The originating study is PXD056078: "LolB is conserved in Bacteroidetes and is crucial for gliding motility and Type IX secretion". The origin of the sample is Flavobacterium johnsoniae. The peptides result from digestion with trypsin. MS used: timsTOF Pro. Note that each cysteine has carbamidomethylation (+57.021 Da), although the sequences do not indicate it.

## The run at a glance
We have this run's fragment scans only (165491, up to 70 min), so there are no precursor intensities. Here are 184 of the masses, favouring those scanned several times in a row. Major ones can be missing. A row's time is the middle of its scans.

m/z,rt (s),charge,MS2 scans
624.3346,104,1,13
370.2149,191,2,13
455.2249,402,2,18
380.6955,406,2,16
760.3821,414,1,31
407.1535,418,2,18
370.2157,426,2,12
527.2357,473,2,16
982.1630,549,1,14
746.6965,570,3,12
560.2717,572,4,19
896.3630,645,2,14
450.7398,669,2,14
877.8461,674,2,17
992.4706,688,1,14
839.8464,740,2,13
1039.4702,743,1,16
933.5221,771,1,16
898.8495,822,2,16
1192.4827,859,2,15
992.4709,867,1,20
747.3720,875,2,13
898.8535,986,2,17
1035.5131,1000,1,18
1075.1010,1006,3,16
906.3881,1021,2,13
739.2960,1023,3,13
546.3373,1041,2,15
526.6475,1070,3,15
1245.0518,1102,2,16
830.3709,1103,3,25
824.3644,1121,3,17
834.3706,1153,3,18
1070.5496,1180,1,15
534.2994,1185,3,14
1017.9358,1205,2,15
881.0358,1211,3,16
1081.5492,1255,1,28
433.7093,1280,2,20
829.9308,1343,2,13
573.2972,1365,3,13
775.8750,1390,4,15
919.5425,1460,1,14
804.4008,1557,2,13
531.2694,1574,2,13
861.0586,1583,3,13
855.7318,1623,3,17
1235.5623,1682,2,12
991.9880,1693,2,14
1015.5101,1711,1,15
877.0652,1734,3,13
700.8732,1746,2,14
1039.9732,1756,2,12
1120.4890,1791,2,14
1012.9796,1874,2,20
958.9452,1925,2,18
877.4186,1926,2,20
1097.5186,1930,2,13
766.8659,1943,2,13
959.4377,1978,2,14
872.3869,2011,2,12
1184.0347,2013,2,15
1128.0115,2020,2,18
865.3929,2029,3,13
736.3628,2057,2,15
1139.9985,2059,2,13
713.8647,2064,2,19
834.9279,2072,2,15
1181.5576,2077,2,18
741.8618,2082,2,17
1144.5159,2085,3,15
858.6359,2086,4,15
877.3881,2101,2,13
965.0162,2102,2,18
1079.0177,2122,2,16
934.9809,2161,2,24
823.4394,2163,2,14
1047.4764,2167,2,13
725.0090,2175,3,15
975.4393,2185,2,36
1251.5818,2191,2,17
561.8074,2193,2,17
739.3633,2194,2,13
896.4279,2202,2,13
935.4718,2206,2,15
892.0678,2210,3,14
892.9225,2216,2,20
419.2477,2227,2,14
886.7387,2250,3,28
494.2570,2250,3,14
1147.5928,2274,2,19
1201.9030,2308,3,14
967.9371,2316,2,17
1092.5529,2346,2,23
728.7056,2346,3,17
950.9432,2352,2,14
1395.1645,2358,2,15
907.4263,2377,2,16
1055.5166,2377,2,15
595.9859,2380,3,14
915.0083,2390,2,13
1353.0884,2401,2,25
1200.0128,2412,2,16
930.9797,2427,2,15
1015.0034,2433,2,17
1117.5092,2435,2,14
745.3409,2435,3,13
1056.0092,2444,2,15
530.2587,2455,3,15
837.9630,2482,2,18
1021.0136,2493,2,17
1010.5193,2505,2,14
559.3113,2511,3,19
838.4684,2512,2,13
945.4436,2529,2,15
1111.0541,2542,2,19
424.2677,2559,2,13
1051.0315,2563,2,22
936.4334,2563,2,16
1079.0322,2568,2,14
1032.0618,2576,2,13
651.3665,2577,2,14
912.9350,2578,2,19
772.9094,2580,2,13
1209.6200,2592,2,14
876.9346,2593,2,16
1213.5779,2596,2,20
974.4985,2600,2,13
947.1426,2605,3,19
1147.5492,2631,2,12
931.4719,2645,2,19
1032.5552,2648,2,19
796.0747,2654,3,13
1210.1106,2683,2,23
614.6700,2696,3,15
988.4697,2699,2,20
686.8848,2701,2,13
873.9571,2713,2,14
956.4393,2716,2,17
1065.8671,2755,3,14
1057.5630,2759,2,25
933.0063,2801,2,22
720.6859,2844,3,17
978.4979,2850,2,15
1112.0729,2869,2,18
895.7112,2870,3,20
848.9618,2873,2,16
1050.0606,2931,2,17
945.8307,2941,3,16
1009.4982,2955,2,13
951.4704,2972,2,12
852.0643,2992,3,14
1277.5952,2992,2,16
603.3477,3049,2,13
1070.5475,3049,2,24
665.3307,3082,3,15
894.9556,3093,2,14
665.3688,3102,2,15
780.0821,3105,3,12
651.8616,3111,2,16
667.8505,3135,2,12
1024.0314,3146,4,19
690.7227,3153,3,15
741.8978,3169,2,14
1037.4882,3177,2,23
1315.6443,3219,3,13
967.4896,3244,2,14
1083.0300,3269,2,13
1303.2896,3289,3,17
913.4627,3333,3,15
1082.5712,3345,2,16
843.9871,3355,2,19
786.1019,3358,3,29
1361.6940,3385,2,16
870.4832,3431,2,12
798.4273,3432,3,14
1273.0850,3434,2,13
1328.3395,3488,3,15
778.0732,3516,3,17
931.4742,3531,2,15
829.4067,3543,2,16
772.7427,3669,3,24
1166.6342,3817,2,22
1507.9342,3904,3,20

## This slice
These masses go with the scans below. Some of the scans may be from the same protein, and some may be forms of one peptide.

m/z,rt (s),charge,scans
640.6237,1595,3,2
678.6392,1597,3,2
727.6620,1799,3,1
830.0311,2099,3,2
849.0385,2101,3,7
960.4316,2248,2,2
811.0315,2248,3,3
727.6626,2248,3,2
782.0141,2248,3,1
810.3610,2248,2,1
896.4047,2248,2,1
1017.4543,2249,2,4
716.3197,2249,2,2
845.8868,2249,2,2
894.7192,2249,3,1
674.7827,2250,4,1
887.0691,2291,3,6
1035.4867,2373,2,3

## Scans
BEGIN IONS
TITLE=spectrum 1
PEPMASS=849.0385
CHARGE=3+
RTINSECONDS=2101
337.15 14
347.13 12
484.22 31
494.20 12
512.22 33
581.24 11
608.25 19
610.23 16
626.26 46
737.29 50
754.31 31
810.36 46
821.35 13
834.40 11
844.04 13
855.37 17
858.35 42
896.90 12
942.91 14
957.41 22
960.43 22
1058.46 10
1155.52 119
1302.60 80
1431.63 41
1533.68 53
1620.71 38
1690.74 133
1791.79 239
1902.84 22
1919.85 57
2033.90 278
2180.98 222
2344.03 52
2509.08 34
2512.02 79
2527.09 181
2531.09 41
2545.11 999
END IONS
Match: GGSYFNQTASTEFPTVGGHDAMDR
Est. probability: 0.99
Runners-up: n/a
Fragment ions: 347.13: b4-18; 484.22: a5; 494.20: b5-18; 512.22: b5; 608.25: b6-18; 626.26: b6; 737.29: b7-17; 754.31: b7; 810.36: y15^2; 855.37: b8; 858.35: y8; 960.43: y18^2; 1058.46: y10; 1155.52: y11; 1302.60: y12; 1431.63: y13; 1690.74: y16; 1791.79: y17; 1902.84: y18-17; 1919.85: y18; 2033.90: y19; 2180.98: y20; 2344.03: y21; 2545.11: prec

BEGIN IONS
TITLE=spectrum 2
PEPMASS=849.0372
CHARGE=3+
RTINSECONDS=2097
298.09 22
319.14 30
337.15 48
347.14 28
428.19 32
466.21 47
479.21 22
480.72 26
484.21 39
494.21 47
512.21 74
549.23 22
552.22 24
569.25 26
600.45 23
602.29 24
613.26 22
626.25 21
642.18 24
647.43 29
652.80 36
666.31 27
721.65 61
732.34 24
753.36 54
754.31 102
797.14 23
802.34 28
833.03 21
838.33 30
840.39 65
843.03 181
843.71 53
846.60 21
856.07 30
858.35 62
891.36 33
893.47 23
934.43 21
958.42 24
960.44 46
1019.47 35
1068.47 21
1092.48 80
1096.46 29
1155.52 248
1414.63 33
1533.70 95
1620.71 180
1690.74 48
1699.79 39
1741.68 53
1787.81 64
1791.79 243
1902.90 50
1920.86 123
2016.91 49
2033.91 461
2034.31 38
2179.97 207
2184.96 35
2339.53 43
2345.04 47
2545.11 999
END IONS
The same precursor as scan 1 and at about the same time. Recurring here: scan 1's b6, b7, y8, y11, y16, y17, y18^2 and y19.
Match: GGSYFNQTASTEFPTVGGHDAMDR
Est. probability: 0.90
Runners-up: n/a
Fragment ions: 347.14: b4-18; 479.21: y9^2; 484.21: a5; 494.21: b5-18; 512.21: b5; 569.25: y11-18^2; 626.25: b6; 754.31: b7; 838.33: b8-17; 843.03: prec-18^3; 858.35: y8; 960.44: y18^2; 1096.46: b11-18; 1155.52: y11; 1690.74: y16; 1791.79: y17; 1920.86: b19-18; 2033.91: y19; 2545.11: prec

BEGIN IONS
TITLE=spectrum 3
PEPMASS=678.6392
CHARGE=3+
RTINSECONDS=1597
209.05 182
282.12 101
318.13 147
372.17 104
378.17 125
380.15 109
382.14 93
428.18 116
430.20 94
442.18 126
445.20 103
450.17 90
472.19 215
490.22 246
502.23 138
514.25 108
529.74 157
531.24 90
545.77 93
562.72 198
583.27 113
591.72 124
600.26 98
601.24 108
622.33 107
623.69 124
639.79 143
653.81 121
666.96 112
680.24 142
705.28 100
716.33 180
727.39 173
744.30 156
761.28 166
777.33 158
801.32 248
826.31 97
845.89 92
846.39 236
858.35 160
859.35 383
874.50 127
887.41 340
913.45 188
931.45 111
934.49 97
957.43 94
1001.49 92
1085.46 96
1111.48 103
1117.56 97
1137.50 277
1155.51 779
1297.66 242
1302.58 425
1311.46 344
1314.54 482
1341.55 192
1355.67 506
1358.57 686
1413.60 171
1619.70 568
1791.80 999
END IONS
Relative to scan 2, the neutral mass is about 511.19 Da lighter. Shared peaks include that scan's y8, y11 and y17.
Match: NQTASTEFPTVGGHDAMDR
Est. probability: 0.99
Runners-up: n/a
Fragment ions: 318.13: internal-STE; 502.23: b5; 529.74: y10^2; 716.33: y13^2; 744.30: y6; 801.32: y7; 845.89: y16^2; 858.35: y8; 887.41: y17-18^2; 957.43: y9; 1137.50: y11-18; 1155.51: y11; 1302.58: y12; 1413.60: y13-18; 1619.70: y15; 1791.80: y17

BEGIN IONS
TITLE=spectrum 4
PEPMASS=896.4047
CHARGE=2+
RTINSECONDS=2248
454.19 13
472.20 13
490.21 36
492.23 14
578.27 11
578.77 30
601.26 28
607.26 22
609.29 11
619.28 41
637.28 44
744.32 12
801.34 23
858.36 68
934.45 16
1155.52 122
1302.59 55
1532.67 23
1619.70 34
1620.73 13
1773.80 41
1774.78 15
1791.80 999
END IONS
Against scan 3, this peptide measures about 242.10 Da lighter. Shared peaks include that scan's y6, y7, y8, y11, y12 and y15.
Match: TASTEFPTVGGHDAMDR
Est. probability: 0.99
Runners-up: n/a
Fragment ions: 472.20: b5-18; 490.21: b5; 492.23: y4; 578.27: y11^2; 607.26: y5; 609.29: a6; 619.28: b6-18; 637.28: b6; 744.32: y6; 801.34: y7; 858.36: y8; 934.45: b9; 1155.52: y11; 1302.59: y12; 1532.67: y14; 1619.70: y15; 1791.80: prec

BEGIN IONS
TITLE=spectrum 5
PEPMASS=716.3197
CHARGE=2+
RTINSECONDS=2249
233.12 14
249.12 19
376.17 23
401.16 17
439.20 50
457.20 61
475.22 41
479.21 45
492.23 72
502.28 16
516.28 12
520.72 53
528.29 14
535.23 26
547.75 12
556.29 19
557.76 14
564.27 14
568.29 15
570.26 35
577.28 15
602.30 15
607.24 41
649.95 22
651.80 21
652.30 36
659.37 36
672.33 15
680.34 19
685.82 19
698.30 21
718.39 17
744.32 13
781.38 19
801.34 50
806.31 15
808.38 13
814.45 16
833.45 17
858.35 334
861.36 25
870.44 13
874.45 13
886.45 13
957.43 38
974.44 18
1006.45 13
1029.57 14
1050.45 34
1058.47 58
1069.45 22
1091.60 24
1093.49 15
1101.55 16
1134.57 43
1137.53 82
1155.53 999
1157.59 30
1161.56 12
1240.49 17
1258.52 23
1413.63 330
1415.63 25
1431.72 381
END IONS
Compared with scan 4, this peptide measures about 360.17 Da lighter. Shared peaks include scan 4's y4, y6, y7, y8 and y11.
Match: EFPTVGGHDAMDR
Est. probability: 0.99
Runners-up: n/a
Fragment ions: 249.12: a2; 401.16: y7^2; 457.20: b4-18; 475.22: b4; 479.21: y9^2; 492.23: y4; 556.29: b5-18; 651.80: y12^2; 744.32: y6; 801.34: y7; 858.35: y8; 957.43: y9; 1058.47: y10; 1137.53: y11-18; 1155.53: y11

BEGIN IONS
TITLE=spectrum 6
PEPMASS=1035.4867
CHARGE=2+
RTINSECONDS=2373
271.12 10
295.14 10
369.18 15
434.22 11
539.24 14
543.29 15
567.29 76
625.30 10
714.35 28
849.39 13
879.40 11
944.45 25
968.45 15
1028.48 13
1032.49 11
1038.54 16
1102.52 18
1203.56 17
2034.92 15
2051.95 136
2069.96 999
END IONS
Match: LGGSYFNQTASTEFPTVGGH
Est. probability: 0.90
Runners-up: n/a
Fragment ions: 369.18: y4; 567.29: y6; 625.30: b6; 714.35: y7; 849.39: b8-18; 944.45: y9; 968.45: b9; 1102.52: y11; 1203.56: y12; 2069.96: prec

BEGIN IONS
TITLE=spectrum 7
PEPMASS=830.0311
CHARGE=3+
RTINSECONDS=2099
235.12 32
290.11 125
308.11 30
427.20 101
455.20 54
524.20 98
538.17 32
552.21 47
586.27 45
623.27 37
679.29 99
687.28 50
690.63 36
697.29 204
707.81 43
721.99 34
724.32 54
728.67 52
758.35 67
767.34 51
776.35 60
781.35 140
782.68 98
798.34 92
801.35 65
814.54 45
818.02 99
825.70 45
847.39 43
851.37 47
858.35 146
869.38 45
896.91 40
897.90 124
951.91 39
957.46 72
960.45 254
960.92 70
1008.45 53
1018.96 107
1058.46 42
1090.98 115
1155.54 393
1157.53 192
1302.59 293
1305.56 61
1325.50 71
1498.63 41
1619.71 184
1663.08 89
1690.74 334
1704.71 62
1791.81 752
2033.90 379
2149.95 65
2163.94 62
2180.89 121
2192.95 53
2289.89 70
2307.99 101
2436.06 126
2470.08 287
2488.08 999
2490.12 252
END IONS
Against scan 2, this peptide measures about 57.02 Da lighter. The peaks in common include that scan's y8, y11, y16, y17, y18^2 and y19. Moved by the same mass: that scan's b5 to 455.20 (b4 here), b7 to 697.29 (b6 here).
Match: GSYFNQTASTEFPTVGGHDAMDR
Est. probability: 0.90
Runners-up: n/a
Fragment ions: 290.11: b3-18; 427.20: a4; 455.20: b4; 552.21: b5-17; 679.29: b6-18; 697.29: b6; 707.81: y13-17^2; 798.34: b7; 801.35: y15-18^2; 851.37: b8-18; 858.35: y8; 869.38: b8; 951.91: y18-17^2; 960.45: y18^2; 1008.45: y19-18^2; 1058.46: y10; 1090.98: y20^2; 1155.54: y11; 1302.59: y12; 1619.71: y15; 1690.74: y16; 1791.81: y17; 2033.90: y19; 2163.94: y20-17; 2488.08: prec

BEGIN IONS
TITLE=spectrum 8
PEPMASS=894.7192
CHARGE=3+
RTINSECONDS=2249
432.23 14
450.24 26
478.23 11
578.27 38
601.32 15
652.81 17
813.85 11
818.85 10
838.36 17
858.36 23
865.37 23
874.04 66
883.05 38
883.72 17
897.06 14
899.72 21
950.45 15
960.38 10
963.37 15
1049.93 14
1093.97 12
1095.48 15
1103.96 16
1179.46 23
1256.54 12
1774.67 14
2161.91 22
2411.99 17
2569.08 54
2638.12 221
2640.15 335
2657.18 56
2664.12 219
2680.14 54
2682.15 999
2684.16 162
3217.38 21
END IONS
Match: LGGSYFNQTASTEFPTVGGHDAMDR and an aluminium ion in place of three protons (+23.958 Da), position not fixed by the fragments
Est. probability: 0.40
Runners-up: something unlisted (0.60)
Fragment ions: 450.24: a5; 478.23: b5; 578.27: y11^2; 858.36: y8; 950.45: b9-18; 1093.97: y20-18^2; 1256.54: y23^2; 2569.08: y24

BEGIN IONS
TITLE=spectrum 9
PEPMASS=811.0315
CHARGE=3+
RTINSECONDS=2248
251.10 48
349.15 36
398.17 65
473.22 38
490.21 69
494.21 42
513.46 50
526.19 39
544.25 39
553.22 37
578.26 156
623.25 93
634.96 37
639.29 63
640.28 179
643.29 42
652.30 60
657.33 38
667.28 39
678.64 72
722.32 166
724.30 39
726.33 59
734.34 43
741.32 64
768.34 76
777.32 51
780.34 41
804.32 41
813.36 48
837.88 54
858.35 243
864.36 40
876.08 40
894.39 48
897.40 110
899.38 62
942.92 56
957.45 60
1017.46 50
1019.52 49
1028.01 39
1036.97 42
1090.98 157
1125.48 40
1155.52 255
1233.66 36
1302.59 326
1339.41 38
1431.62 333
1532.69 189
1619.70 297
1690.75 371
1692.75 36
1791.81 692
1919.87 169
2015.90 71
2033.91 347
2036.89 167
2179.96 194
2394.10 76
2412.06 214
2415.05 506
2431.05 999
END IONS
Relative to scan 7, this peptide measures about 57.00 Da lighter. Recurring here: scan 7's y8, y11, y12, y15, y16, y17, y19 and y20^2.
Match: SYFNQTASTEFPTVGGHDAMDR
Est. probability: 0.99
Runners-up: n/a
Fragment ions: 251.10: b2; 398.17: b3; 494.21: b4-18; 578.26: y11^2; 623.25: b5-17; 640.28: b5; 643.29: y12-17^2; 678.64: y19^3; 724.30: b6-17; 741.32: b6; 858.35: y8; 899.38: b8; 1017.46: y19^2; 1090.98: y20^2; 1155.52: y11; 1302.59: y12; 1431.62: y13; 1532.69: y14; 1619.70: y15; 1690.75: y16; 1791.81: y17; 1919.87: y18; 2015.90: y19-18; 2033.91: y19

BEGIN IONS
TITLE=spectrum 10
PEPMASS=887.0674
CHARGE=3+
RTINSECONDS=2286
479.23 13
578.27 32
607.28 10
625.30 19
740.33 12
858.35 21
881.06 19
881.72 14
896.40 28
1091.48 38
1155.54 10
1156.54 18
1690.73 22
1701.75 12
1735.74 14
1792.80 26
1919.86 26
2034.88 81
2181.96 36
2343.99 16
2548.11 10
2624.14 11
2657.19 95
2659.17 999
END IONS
Compared with scan 1, this peptide measures about 114.09 Da heavier. Recurring here: scan 1's y8 and y18. Shifted by that mass: that scan's b6 to 740.33 (b7 here).
Match: LGGSYFN[Deamidated]QTASTEFPTVGGHDAMDR
Est. probability: 0.90
Runners-up: n/a
Fragment ions: 578.27: y11^2; 625.30: b6; 740.33: b7; 858.35: y8; 881.06: prec-18^3; 896.40: y17^2; 1091.48: y20^2; 1919.86: y18; 2034.88: y19; 2181.96: y20; 2659.17: prec

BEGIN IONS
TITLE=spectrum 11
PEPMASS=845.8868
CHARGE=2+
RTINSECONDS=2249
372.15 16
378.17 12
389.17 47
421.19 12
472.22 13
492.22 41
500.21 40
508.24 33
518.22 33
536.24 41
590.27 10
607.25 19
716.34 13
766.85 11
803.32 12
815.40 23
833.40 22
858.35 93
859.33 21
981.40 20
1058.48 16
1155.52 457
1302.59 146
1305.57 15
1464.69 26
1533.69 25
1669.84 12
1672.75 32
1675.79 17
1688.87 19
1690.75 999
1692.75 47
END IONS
Against scan 4, the neutral mass is about 101.04 Da lighter. Recurring here: scan 4's y4, y5, y8, y11 and y12. Moved by the same mass: that scan's b5 to 389.17 (b4 here), b6 to 536.24 (b5 here), b9 to 833.40 (b8 here).
Match: ASTEFPTVGGHDAMDR
Est. probability: 0.99
Runners-up: n/a
Fragment ions: 378.17: internal-TEF; 389.17: b4; 421.19: y3; 492.22: y4; 508.24: a5; 518.22: b5-18; 536.24: b5; 607.25: y5; 766.85: y14^2; 815.40: b8-18; 833.40: b8; 858.35: y8; 1058.48: y10; 1155.52: y11; 1302.59: y12; 1690.75: prec

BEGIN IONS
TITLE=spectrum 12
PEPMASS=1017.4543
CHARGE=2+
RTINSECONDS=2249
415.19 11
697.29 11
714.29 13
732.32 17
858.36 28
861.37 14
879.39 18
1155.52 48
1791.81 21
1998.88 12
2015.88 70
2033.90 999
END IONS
The same neutral mass as scan 3, at another charge, but 11 min later. Shared peaks include that scan's y8, y11 and y17.
Match: NQTASTEFPTVGGHDAMDR
Est. probability: 0.90
Runners-up: n/a
Fragment ions: 415.19: b4; 714.29: b7-18; 732.32: b7; 858.36: y8; 861.37: b8-18; 879.39: b8; 1155.52: y11; 1791.81: y17; 2033.90: prec

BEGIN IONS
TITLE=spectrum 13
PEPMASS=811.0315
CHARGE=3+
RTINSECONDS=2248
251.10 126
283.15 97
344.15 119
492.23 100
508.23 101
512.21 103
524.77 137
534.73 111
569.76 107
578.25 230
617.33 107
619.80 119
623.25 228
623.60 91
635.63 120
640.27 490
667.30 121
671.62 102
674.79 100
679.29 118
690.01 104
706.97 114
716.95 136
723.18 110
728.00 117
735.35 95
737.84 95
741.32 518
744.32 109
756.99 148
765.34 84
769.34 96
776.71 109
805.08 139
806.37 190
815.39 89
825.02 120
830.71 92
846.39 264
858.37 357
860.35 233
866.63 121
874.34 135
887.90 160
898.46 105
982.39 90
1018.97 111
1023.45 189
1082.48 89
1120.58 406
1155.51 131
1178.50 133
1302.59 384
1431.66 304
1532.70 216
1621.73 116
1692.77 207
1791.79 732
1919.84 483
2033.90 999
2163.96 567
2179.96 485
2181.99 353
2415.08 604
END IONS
Same precursor as scan 9 and at about the same time. The peaks in common include that scan's b6, y8, y11, y12, y14, y17, y18 and y19.
Match: SYFNQTASTEFPTVGGHDAMDR
Est. probability: 0.99
Runners-up: n/a
Fragment ions: 251.10: b2; 344.15: internal-NQT; 492.23: y4; 512.21: b4; 569.76: y11-17^2; 623.25: b5-17; 640.27: b5; 741.32: b6; 744.32: y6; 858.37: y8; 887.90: y17-17^2; 1082.48: y20-17^2; 1155.51: y11; 1302.59: y12; 1431.66: y13; 1532.70: y14; 1791.79: y17; 1919.84: y18; 2033.90: y19; 2163.96: y20-17

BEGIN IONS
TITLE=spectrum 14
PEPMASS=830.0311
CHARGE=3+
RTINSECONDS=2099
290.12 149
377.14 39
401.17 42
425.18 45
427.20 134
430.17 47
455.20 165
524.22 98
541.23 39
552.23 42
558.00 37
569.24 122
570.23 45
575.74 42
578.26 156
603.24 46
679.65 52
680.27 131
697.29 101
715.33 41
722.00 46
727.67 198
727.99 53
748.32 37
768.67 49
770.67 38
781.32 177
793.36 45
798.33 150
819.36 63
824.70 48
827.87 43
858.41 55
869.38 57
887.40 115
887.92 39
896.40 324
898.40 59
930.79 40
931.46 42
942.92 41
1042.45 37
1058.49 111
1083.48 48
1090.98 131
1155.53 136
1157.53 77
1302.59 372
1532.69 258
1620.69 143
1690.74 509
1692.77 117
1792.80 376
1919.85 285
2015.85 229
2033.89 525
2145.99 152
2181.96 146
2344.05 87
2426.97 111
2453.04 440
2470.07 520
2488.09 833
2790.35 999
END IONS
The same precursor as scan 7 and at about the same time. Shared peaks include scan 7's b7, b8, y10, y11, y12, y16, y19 and y20^2.
Match: GSYFNQTASTEFPTVGGHDAMDR
Est. probability: 0.99
Runners-up: n/a
Fragment ions: 401.17: y7^2; 425.18: internal-YFN; 427.20: a4; 455.20: b4; 569.24: b5; 578.26: y11^2; 680.27: b6-17; 697.29: b6; 727.67: y20^3; 781.32: b7-17; 798.33: b7; 869.38: b8; 887.40: y17-18^2; 896.40: y17^2; 1058.49: y10; 1090.98: y20^2; 1155.53: y11; 1302.59: y12; 1532.69: y14; 1690.74: y16; 1919.85: y18; 2015.85: y19-18; 2033.89: y19; 2344.05: y21; 2488.09: prec

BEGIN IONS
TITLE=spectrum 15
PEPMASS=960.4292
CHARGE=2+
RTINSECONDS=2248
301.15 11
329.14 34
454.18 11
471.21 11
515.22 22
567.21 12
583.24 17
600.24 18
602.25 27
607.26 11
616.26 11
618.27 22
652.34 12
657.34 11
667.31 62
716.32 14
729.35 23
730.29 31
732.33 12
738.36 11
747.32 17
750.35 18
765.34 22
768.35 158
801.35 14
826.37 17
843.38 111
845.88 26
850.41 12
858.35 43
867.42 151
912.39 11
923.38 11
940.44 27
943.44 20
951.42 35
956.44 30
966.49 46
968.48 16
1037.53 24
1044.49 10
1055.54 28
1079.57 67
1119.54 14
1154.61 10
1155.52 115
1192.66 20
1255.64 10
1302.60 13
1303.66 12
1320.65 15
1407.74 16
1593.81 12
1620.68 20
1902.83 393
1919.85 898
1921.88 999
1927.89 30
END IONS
Compared with scan 12, the neutral mass is about 114.05 Da lighter. The peaks in common include scan 12's y8 and y11. Moved by the same mass: that scan's b4 to 301.15 (b3 here), b7 to 618.27 (b6 here), b8 to 765.34 (b7 here).
Match: QTASTEFPTVGGHDAMDR
Est. probability: 0.90
Runners-up: n/a
Fragment ions: 301.15: b3; 607.26: y5; 618.27: b6; 716.32: y13^2; 747.32: b7-18; 750.35: b15^2; 765.34: b7; 801.35: y15-18^2; 845.88: y16^2; 858.35: y8; 951.42: prec-18^2; 1044.49: b10-18; 1119.54: b11; 1155.52: y11; 1302.60: y12; 1919.85: prec

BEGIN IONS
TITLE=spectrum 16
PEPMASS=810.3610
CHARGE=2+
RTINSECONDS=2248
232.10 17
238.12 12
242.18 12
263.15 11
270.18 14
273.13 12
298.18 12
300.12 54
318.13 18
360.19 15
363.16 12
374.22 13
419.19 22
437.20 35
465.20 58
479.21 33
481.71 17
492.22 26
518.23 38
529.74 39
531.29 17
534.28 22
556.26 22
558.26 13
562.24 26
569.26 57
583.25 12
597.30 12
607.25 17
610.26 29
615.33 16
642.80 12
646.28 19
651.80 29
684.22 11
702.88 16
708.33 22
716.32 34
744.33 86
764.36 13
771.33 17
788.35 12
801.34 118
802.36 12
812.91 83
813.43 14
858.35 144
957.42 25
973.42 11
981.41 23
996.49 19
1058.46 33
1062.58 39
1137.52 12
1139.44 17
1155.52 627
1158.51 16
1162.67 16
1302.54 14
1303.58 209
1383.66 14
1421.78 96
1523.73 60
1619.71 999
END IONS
Against scan 11, the neutral mass is about 71.05 Da lighter. The peaks in common include scan 11's y4, y5, y8, y10 and y11.
Match: STEFPTVGGHDAMDR
Est. probability: 0.99
Runners-up: n/a
Fragment ions: 298.18: internal-PTV; 300.12: b3-18; 318.13: b3; 437.20: a4; 465.20: b4; 479.21: y9^2; 492.22: y4; 529.74: y10^2; 569.26: y11-18^2; 607.25: y5; 642.80: y12-18^2; 651.80: y12^2; 716.32: y13^2; 801.34: y7; 858.35: y8; 957.42: y9; 1058.46: y10; 1137.52: y11-18; 1155.52: y11; 1619.71: prec

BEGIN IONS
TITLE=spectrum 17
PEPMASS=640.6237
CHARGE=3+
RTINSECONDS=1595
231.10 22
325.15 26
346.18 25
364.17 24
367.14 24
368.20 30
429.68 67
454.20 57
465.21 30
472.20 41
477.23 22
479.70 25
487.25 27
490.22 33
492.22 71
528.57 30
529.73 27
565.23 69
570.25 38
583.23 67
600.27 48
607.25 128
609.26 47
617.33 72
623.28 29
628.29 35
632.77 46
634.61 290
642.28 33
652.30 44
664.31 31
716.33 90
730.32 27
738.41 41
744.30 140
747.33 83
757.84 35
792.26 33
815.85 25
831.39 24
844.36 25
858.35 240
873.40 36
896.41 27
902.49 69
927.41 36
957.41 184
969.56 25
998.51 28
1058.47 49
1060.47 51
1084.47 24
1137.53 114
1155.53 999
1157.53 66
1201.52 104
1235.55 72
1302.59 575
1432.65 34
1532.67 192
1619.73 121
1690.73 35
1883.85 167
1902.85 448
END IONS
Same neutral mass as scan 15, at another charge, but 11 min earlier. Shared peaks include that scan's y5, y8, y11, y12 and y13^2.
Match: QTASTEFPTVGGHDAMDR
Est. probability: 0.99
Runners-up: n/a
Fragment ions: 231.10: internal-TE; 346.18: internal-FPT; 367.14: internal-GGHD; 429.68: y8^2; 472.20: b5-17; 492.22: y4; 529.73: y10^2; 600.27: b6-18; 607.25: y5; 634.61: prec-18^3; 716.33: y13^2; 744.30: y6; 747.33: b7-18; 757.84: y14-18^2; 815.85: b16^2; 858.35: y8; 896.41: y17^2; 957.41: y9; 1058.47: y10; 1137.53: y11-18; 1155.53: y11; 1302.59: y12; 1532.67: y14; 1619.73: y15; 1690.73: y16

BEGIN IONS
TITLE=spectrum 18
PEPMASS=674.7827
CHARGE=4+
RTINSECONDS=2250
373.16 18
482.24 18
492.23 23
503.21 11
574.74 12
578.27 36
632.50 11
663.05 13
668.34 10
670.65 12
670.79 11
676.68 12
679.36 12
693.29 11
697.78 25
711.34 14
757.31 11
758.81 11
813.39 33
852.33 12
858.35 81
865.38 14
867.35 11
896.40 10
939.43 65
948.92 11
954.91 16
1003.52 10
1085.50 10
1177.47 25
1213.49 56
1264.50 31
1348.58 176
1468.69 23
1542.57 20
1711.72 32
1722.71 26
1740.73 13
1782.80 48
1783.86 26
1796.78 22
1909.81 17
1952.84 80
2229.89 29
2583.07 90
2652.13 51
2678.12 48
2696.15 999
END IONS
Match: LGGSYFNQTASTEFPTVGGHDAMDR + a calcium ion in place of two protons (+37.947 Da) (site open)
Est. probability: 0.40
Runners-up: something unlisted (0.60)
Fragment ions: 492.23: y4; 578.27: y11^2; 858.35: y8; 1348.58: prec^2; 1722.71: b16-17; 1952.84: b19; 2583.07: y24; 2696.15: prec

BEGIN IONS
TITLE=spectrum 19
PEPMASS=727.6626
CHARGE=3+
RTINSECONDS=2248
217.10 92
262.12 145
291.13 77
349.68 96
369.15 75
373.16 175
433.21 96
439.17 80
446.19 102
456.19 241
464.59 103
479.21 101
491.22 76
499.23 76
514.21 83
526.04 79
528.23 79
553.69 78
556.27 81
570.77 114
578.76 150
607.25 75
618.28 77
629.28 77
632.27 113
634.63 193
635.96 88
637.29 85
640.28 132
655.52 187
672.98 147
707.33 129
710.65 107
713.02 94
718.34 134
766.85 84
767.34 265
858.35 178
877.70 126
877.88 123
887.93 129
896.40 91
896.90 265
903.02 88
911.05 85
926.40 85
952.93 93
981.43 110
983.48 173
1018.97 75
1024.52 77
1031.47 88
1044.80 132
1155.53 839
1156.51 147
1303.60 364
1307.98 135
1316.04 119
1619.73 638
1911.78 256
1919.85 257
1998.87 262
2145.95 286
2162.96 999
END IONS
Relative to scan 3, the neutral mass is about 147.07 Da heavier. Recurring here: scan 3's y8, y11 and y15.
Match: FNQTASTEFPTVGGHDAMDR
Est. probability: 0.90
Runners-up: n/a
Fragment ions: 262.12: b2; 479.21: y9^2; 491.22: b4; 607.25: y5; 632.27: b6-17; 707.33: y13-18^2; 766.85: y14^2; 858.35: y8; 896.40: y17^2; 1155.53: y11; 1619.73: y15; 1919.85: y18

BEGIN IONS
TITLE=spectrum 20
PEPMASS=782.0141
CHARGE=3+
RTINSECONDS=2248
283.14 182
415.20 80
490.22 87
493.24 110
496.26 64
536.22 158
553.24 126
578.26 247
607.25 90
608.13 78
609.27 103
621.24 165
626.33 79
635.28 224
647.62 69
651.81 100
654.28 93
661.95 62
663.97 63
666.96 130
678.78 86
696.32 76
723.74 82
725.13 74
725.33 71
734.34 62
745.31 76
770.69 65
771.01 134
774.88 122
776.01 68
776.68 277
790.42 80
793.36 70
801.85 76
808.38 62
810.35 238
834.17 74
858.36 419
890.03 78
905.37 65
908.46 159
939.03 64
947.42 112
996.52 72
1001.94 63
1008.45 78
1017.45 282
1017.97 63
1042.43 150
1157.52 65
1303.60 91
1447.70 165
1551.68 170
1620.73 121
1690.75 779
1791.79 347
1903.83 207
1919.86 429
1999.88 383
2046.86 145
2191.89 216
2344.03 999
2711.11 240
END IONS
Compared with scan 9, this peptide measures about 87.05 Da lighter. The peaks in common include that scan's y8, y11^2, y16, y17, y18 and y19^2.
Match: YFNQTASTEFPTVGGHDAMDR
Est. probability: 0.90
Runners-up: n/a
Fragment ions: 536.22: b4-17; 553.24: b4; 578.26: y11^2; 607.25: y5; 654.28: b5; 725.33: b6; 776.01: prec-18^3; 801.85: y15-17^2; 810.35: y15^2; 858.36: y8; 1008.45: y19-18^2; 1017.45: y19^2; 1042.43: b9; 1690.75: y16; 1791.79: y17; 1919.86: y18; 2344.03: prec

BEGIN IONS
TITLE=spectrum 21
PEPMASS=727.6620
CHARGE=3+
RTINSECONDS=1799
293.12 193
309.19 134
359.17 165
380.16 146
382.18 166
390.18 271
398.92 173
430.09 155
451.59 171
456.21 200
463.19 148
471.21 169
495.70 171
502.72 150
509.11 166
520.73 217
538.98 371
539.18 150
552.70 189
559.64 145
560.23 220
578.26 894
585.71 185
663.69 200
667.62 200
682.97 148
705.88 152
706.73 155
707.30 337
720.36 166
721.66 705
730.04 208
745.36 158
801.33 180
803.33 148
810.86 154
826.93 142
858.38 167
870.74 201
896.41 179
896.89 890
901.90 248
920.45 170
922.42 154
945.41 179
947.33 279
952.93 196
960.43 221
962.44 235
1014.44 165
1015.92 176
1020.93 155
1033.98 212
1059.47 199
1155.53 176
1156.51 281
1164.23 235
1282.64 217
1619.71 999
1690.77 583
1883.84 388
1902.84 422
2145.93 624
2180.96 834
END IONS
Same precursor as scan 19, but 7 min earlier. Shared peaks include that scan's y11, y15 and y17^2.
Match: FNQTASTEFPTVGGHDAMDR
Est. probability: 0.65
Runners-up: something unlisted (0.35)
Fragment ions: 390.18: b3; 520.73: y10-18^2; 578.26: y11^2; 707.30: y13-18^2; 721.66: prec-18^3; 801.33: y7; 896.41: y17^2; 960.43: y18^2; 1155.53: y11; 1619.71: y15; 1690.77: y16; 1902.84: y18-17

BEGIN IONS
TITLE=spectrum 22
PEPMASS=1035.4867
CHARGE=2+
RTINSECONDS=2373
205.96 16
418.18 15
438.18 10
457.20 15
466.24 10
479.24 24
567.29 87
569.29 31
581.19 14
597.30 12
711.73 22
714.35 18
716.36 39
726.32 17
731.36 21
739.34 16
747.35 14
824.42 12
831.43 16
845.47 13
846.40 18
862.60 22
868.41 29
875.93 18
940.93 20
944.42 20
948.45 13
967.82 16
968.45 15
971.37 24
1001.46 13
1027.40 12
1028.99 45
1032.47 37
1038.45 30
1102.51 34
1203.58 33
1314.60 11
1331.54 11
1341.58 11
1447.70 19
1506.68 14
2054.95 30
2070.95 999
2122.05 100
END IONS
The same precursor as scan 6 and at about the same time. Recurring here: scan 6's b9, y6, y7, y11 and y12.
Match: LGGSYFNQTASTEFPTVGGH
Est. probability: 0.85
Runners-up: something unlisted (0.15)
Fragment ions: 567.29: y6; 714.35: y7; 739.34: b7; 968.45: b9; 1102.51: y11; 1203.58: y12; 1314.60: y13-17

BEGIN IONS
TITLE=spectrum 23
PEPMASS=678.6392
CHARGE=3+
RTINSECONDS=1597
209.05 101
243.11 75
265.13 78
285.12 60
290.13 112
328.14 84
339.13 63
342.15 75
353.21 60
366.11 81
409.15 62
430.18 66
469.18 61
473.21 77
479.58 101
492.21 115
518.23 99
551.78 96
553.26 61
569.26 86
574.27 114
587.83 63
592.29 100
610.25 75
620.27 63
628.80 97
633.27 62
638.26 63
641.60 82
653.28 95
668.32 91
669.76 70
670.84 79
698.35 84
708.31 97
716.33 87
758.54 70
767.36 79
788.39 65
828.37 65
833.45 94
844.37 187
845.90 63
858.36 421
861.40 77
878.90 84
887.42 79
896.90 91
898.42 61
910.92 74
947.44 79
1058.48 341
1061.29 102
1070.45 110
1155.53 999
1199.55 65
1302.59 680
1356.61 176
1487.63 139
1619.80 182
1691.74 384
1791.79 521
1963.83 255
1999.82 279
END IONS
Same precursor as scan 3 and at about the same time. Shared peaks include scan 3's y8, y11, y12, y13^2 and y17.
Match: NQTASTEFPTVGGHDAMDR
Est. probability: 0.80
Runners-up: something unlisted (0.20)
Fragment ions: 243.11: b2; 569.26: y11-18^2; 716.33: y13^2; 858.36: y8; 861.40: b8-18; 1058.48: y10; 1155.53: y11; 1302.59: y12; 1791.79: y17

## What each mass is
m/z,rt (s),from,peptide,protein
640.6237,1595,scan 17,QTASTEFPTVGGHDAMDR,Outer membrane protein beta-barrel domain-containing protein (A5FKD0)
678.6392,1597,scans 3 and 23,NQTASTEFPTVGGHDAMDR,Outer membrane protein beta-barrel domain-containing protein (A5FKD0)
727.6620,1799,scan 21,FNQTASTEFPTVGGHDAMDR (uncertain),"Outer membrane protein beta-barrel domain-containing protein (A5FKD0), if the peptide is right"
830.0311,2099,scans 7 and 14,GSYFNQTASTEFPTVGGHDAMDR,Outer membrane protein beta-barrel domain-containing protein (A5FKD0)
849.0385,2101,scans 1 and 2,GGSYFNQTASTEFPTVGGHDAMDR,Outer membrane protein beta-barrel domain-containing protein (A5FKD0)
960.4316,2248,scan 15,QTASTEFPTVGGHDAMDR,Outer membrane protein beta-barrel domain-containing protein (A5FKD0)
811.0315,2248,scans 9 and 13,SYFNQTASTEFPTVGGHDAMDR,Outer membrane protein beta-barrel domain-containing protein (A5FKD0)
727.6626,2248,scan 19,FNQTASTEFPTVGGHDAMDR,Outer membrane protein beta-barrel domain-containing protein (A5FKD0)
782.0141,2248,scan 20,YFNQTASTEFPTVGGHDAMDR,Outer membrane protein beta-barrel domain-containing protein (A5FKD0)
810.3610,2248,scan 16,STEFPTVGGHDAMDR,Outer membrane protein beta-barrel domain-containing protein (A5FKD0)
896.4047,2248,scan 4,TASTEFPTVGGHDAMDR,Outer membrane protein beta-barrel domain-containing protein (A5FKD0)
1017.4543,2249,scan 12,NQTASTEFPTVGGHDAMDR,Outer membrane protein beta-barrel domain-containing protein (A5FKD0)
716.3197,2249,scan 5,EFPTVGGHDAMDR,Outer membrane protein beta-barrel domain-containing protein (A5FKD0)
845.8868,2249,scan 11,ASTEFPTVGGHDAMDR,Outer membrane protein beta-barrel domain-containing protein (A5FKD0)
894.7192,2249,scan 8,LGGSYFNQTASTEFPTVGGHDAMDR + an aluminium ion in place of three protons (+23.958 Da) (site open) (only a guess),"Outer membrane protein beta-barrel domain-containing protein (A5FKD0), if the peptide is right"
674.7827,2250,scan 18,LGGSYFNQTASTEFPTVGGHDAMDR with a calcium ion in place of two protons (+37.947 Da); the site is not settled (only a guess),"Outer membrane protein beta-barrel domain-containing protein (A5FKD0), if the peptide is right"
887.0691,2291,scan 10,LGGSYFN[Deamidated]QTASTEFPTVGGHDAMDR,Outer membrane protein beta-barrel domain-containing protein (A5FKD0)
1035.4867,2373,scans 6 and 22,LGGSYFNQTASTEFPTVGGH,Outer membrane protein beta-barrel domain-containing protein (A5FKD0)

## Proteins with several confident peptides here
- Scans 1, 2, 3, 4, 5, 6, 7, 9, 10, 11, 12, 13, 14, 15, 16, 17, 19, 20 and 22: 13 peptides of Outer membrane protein beta-barrel domain-containing protein (Fjoh_1311, A5FKD0). These scans cover residues 34-58 of its 308 residues. Scans 8, 18, 21 and 23 may belong here too.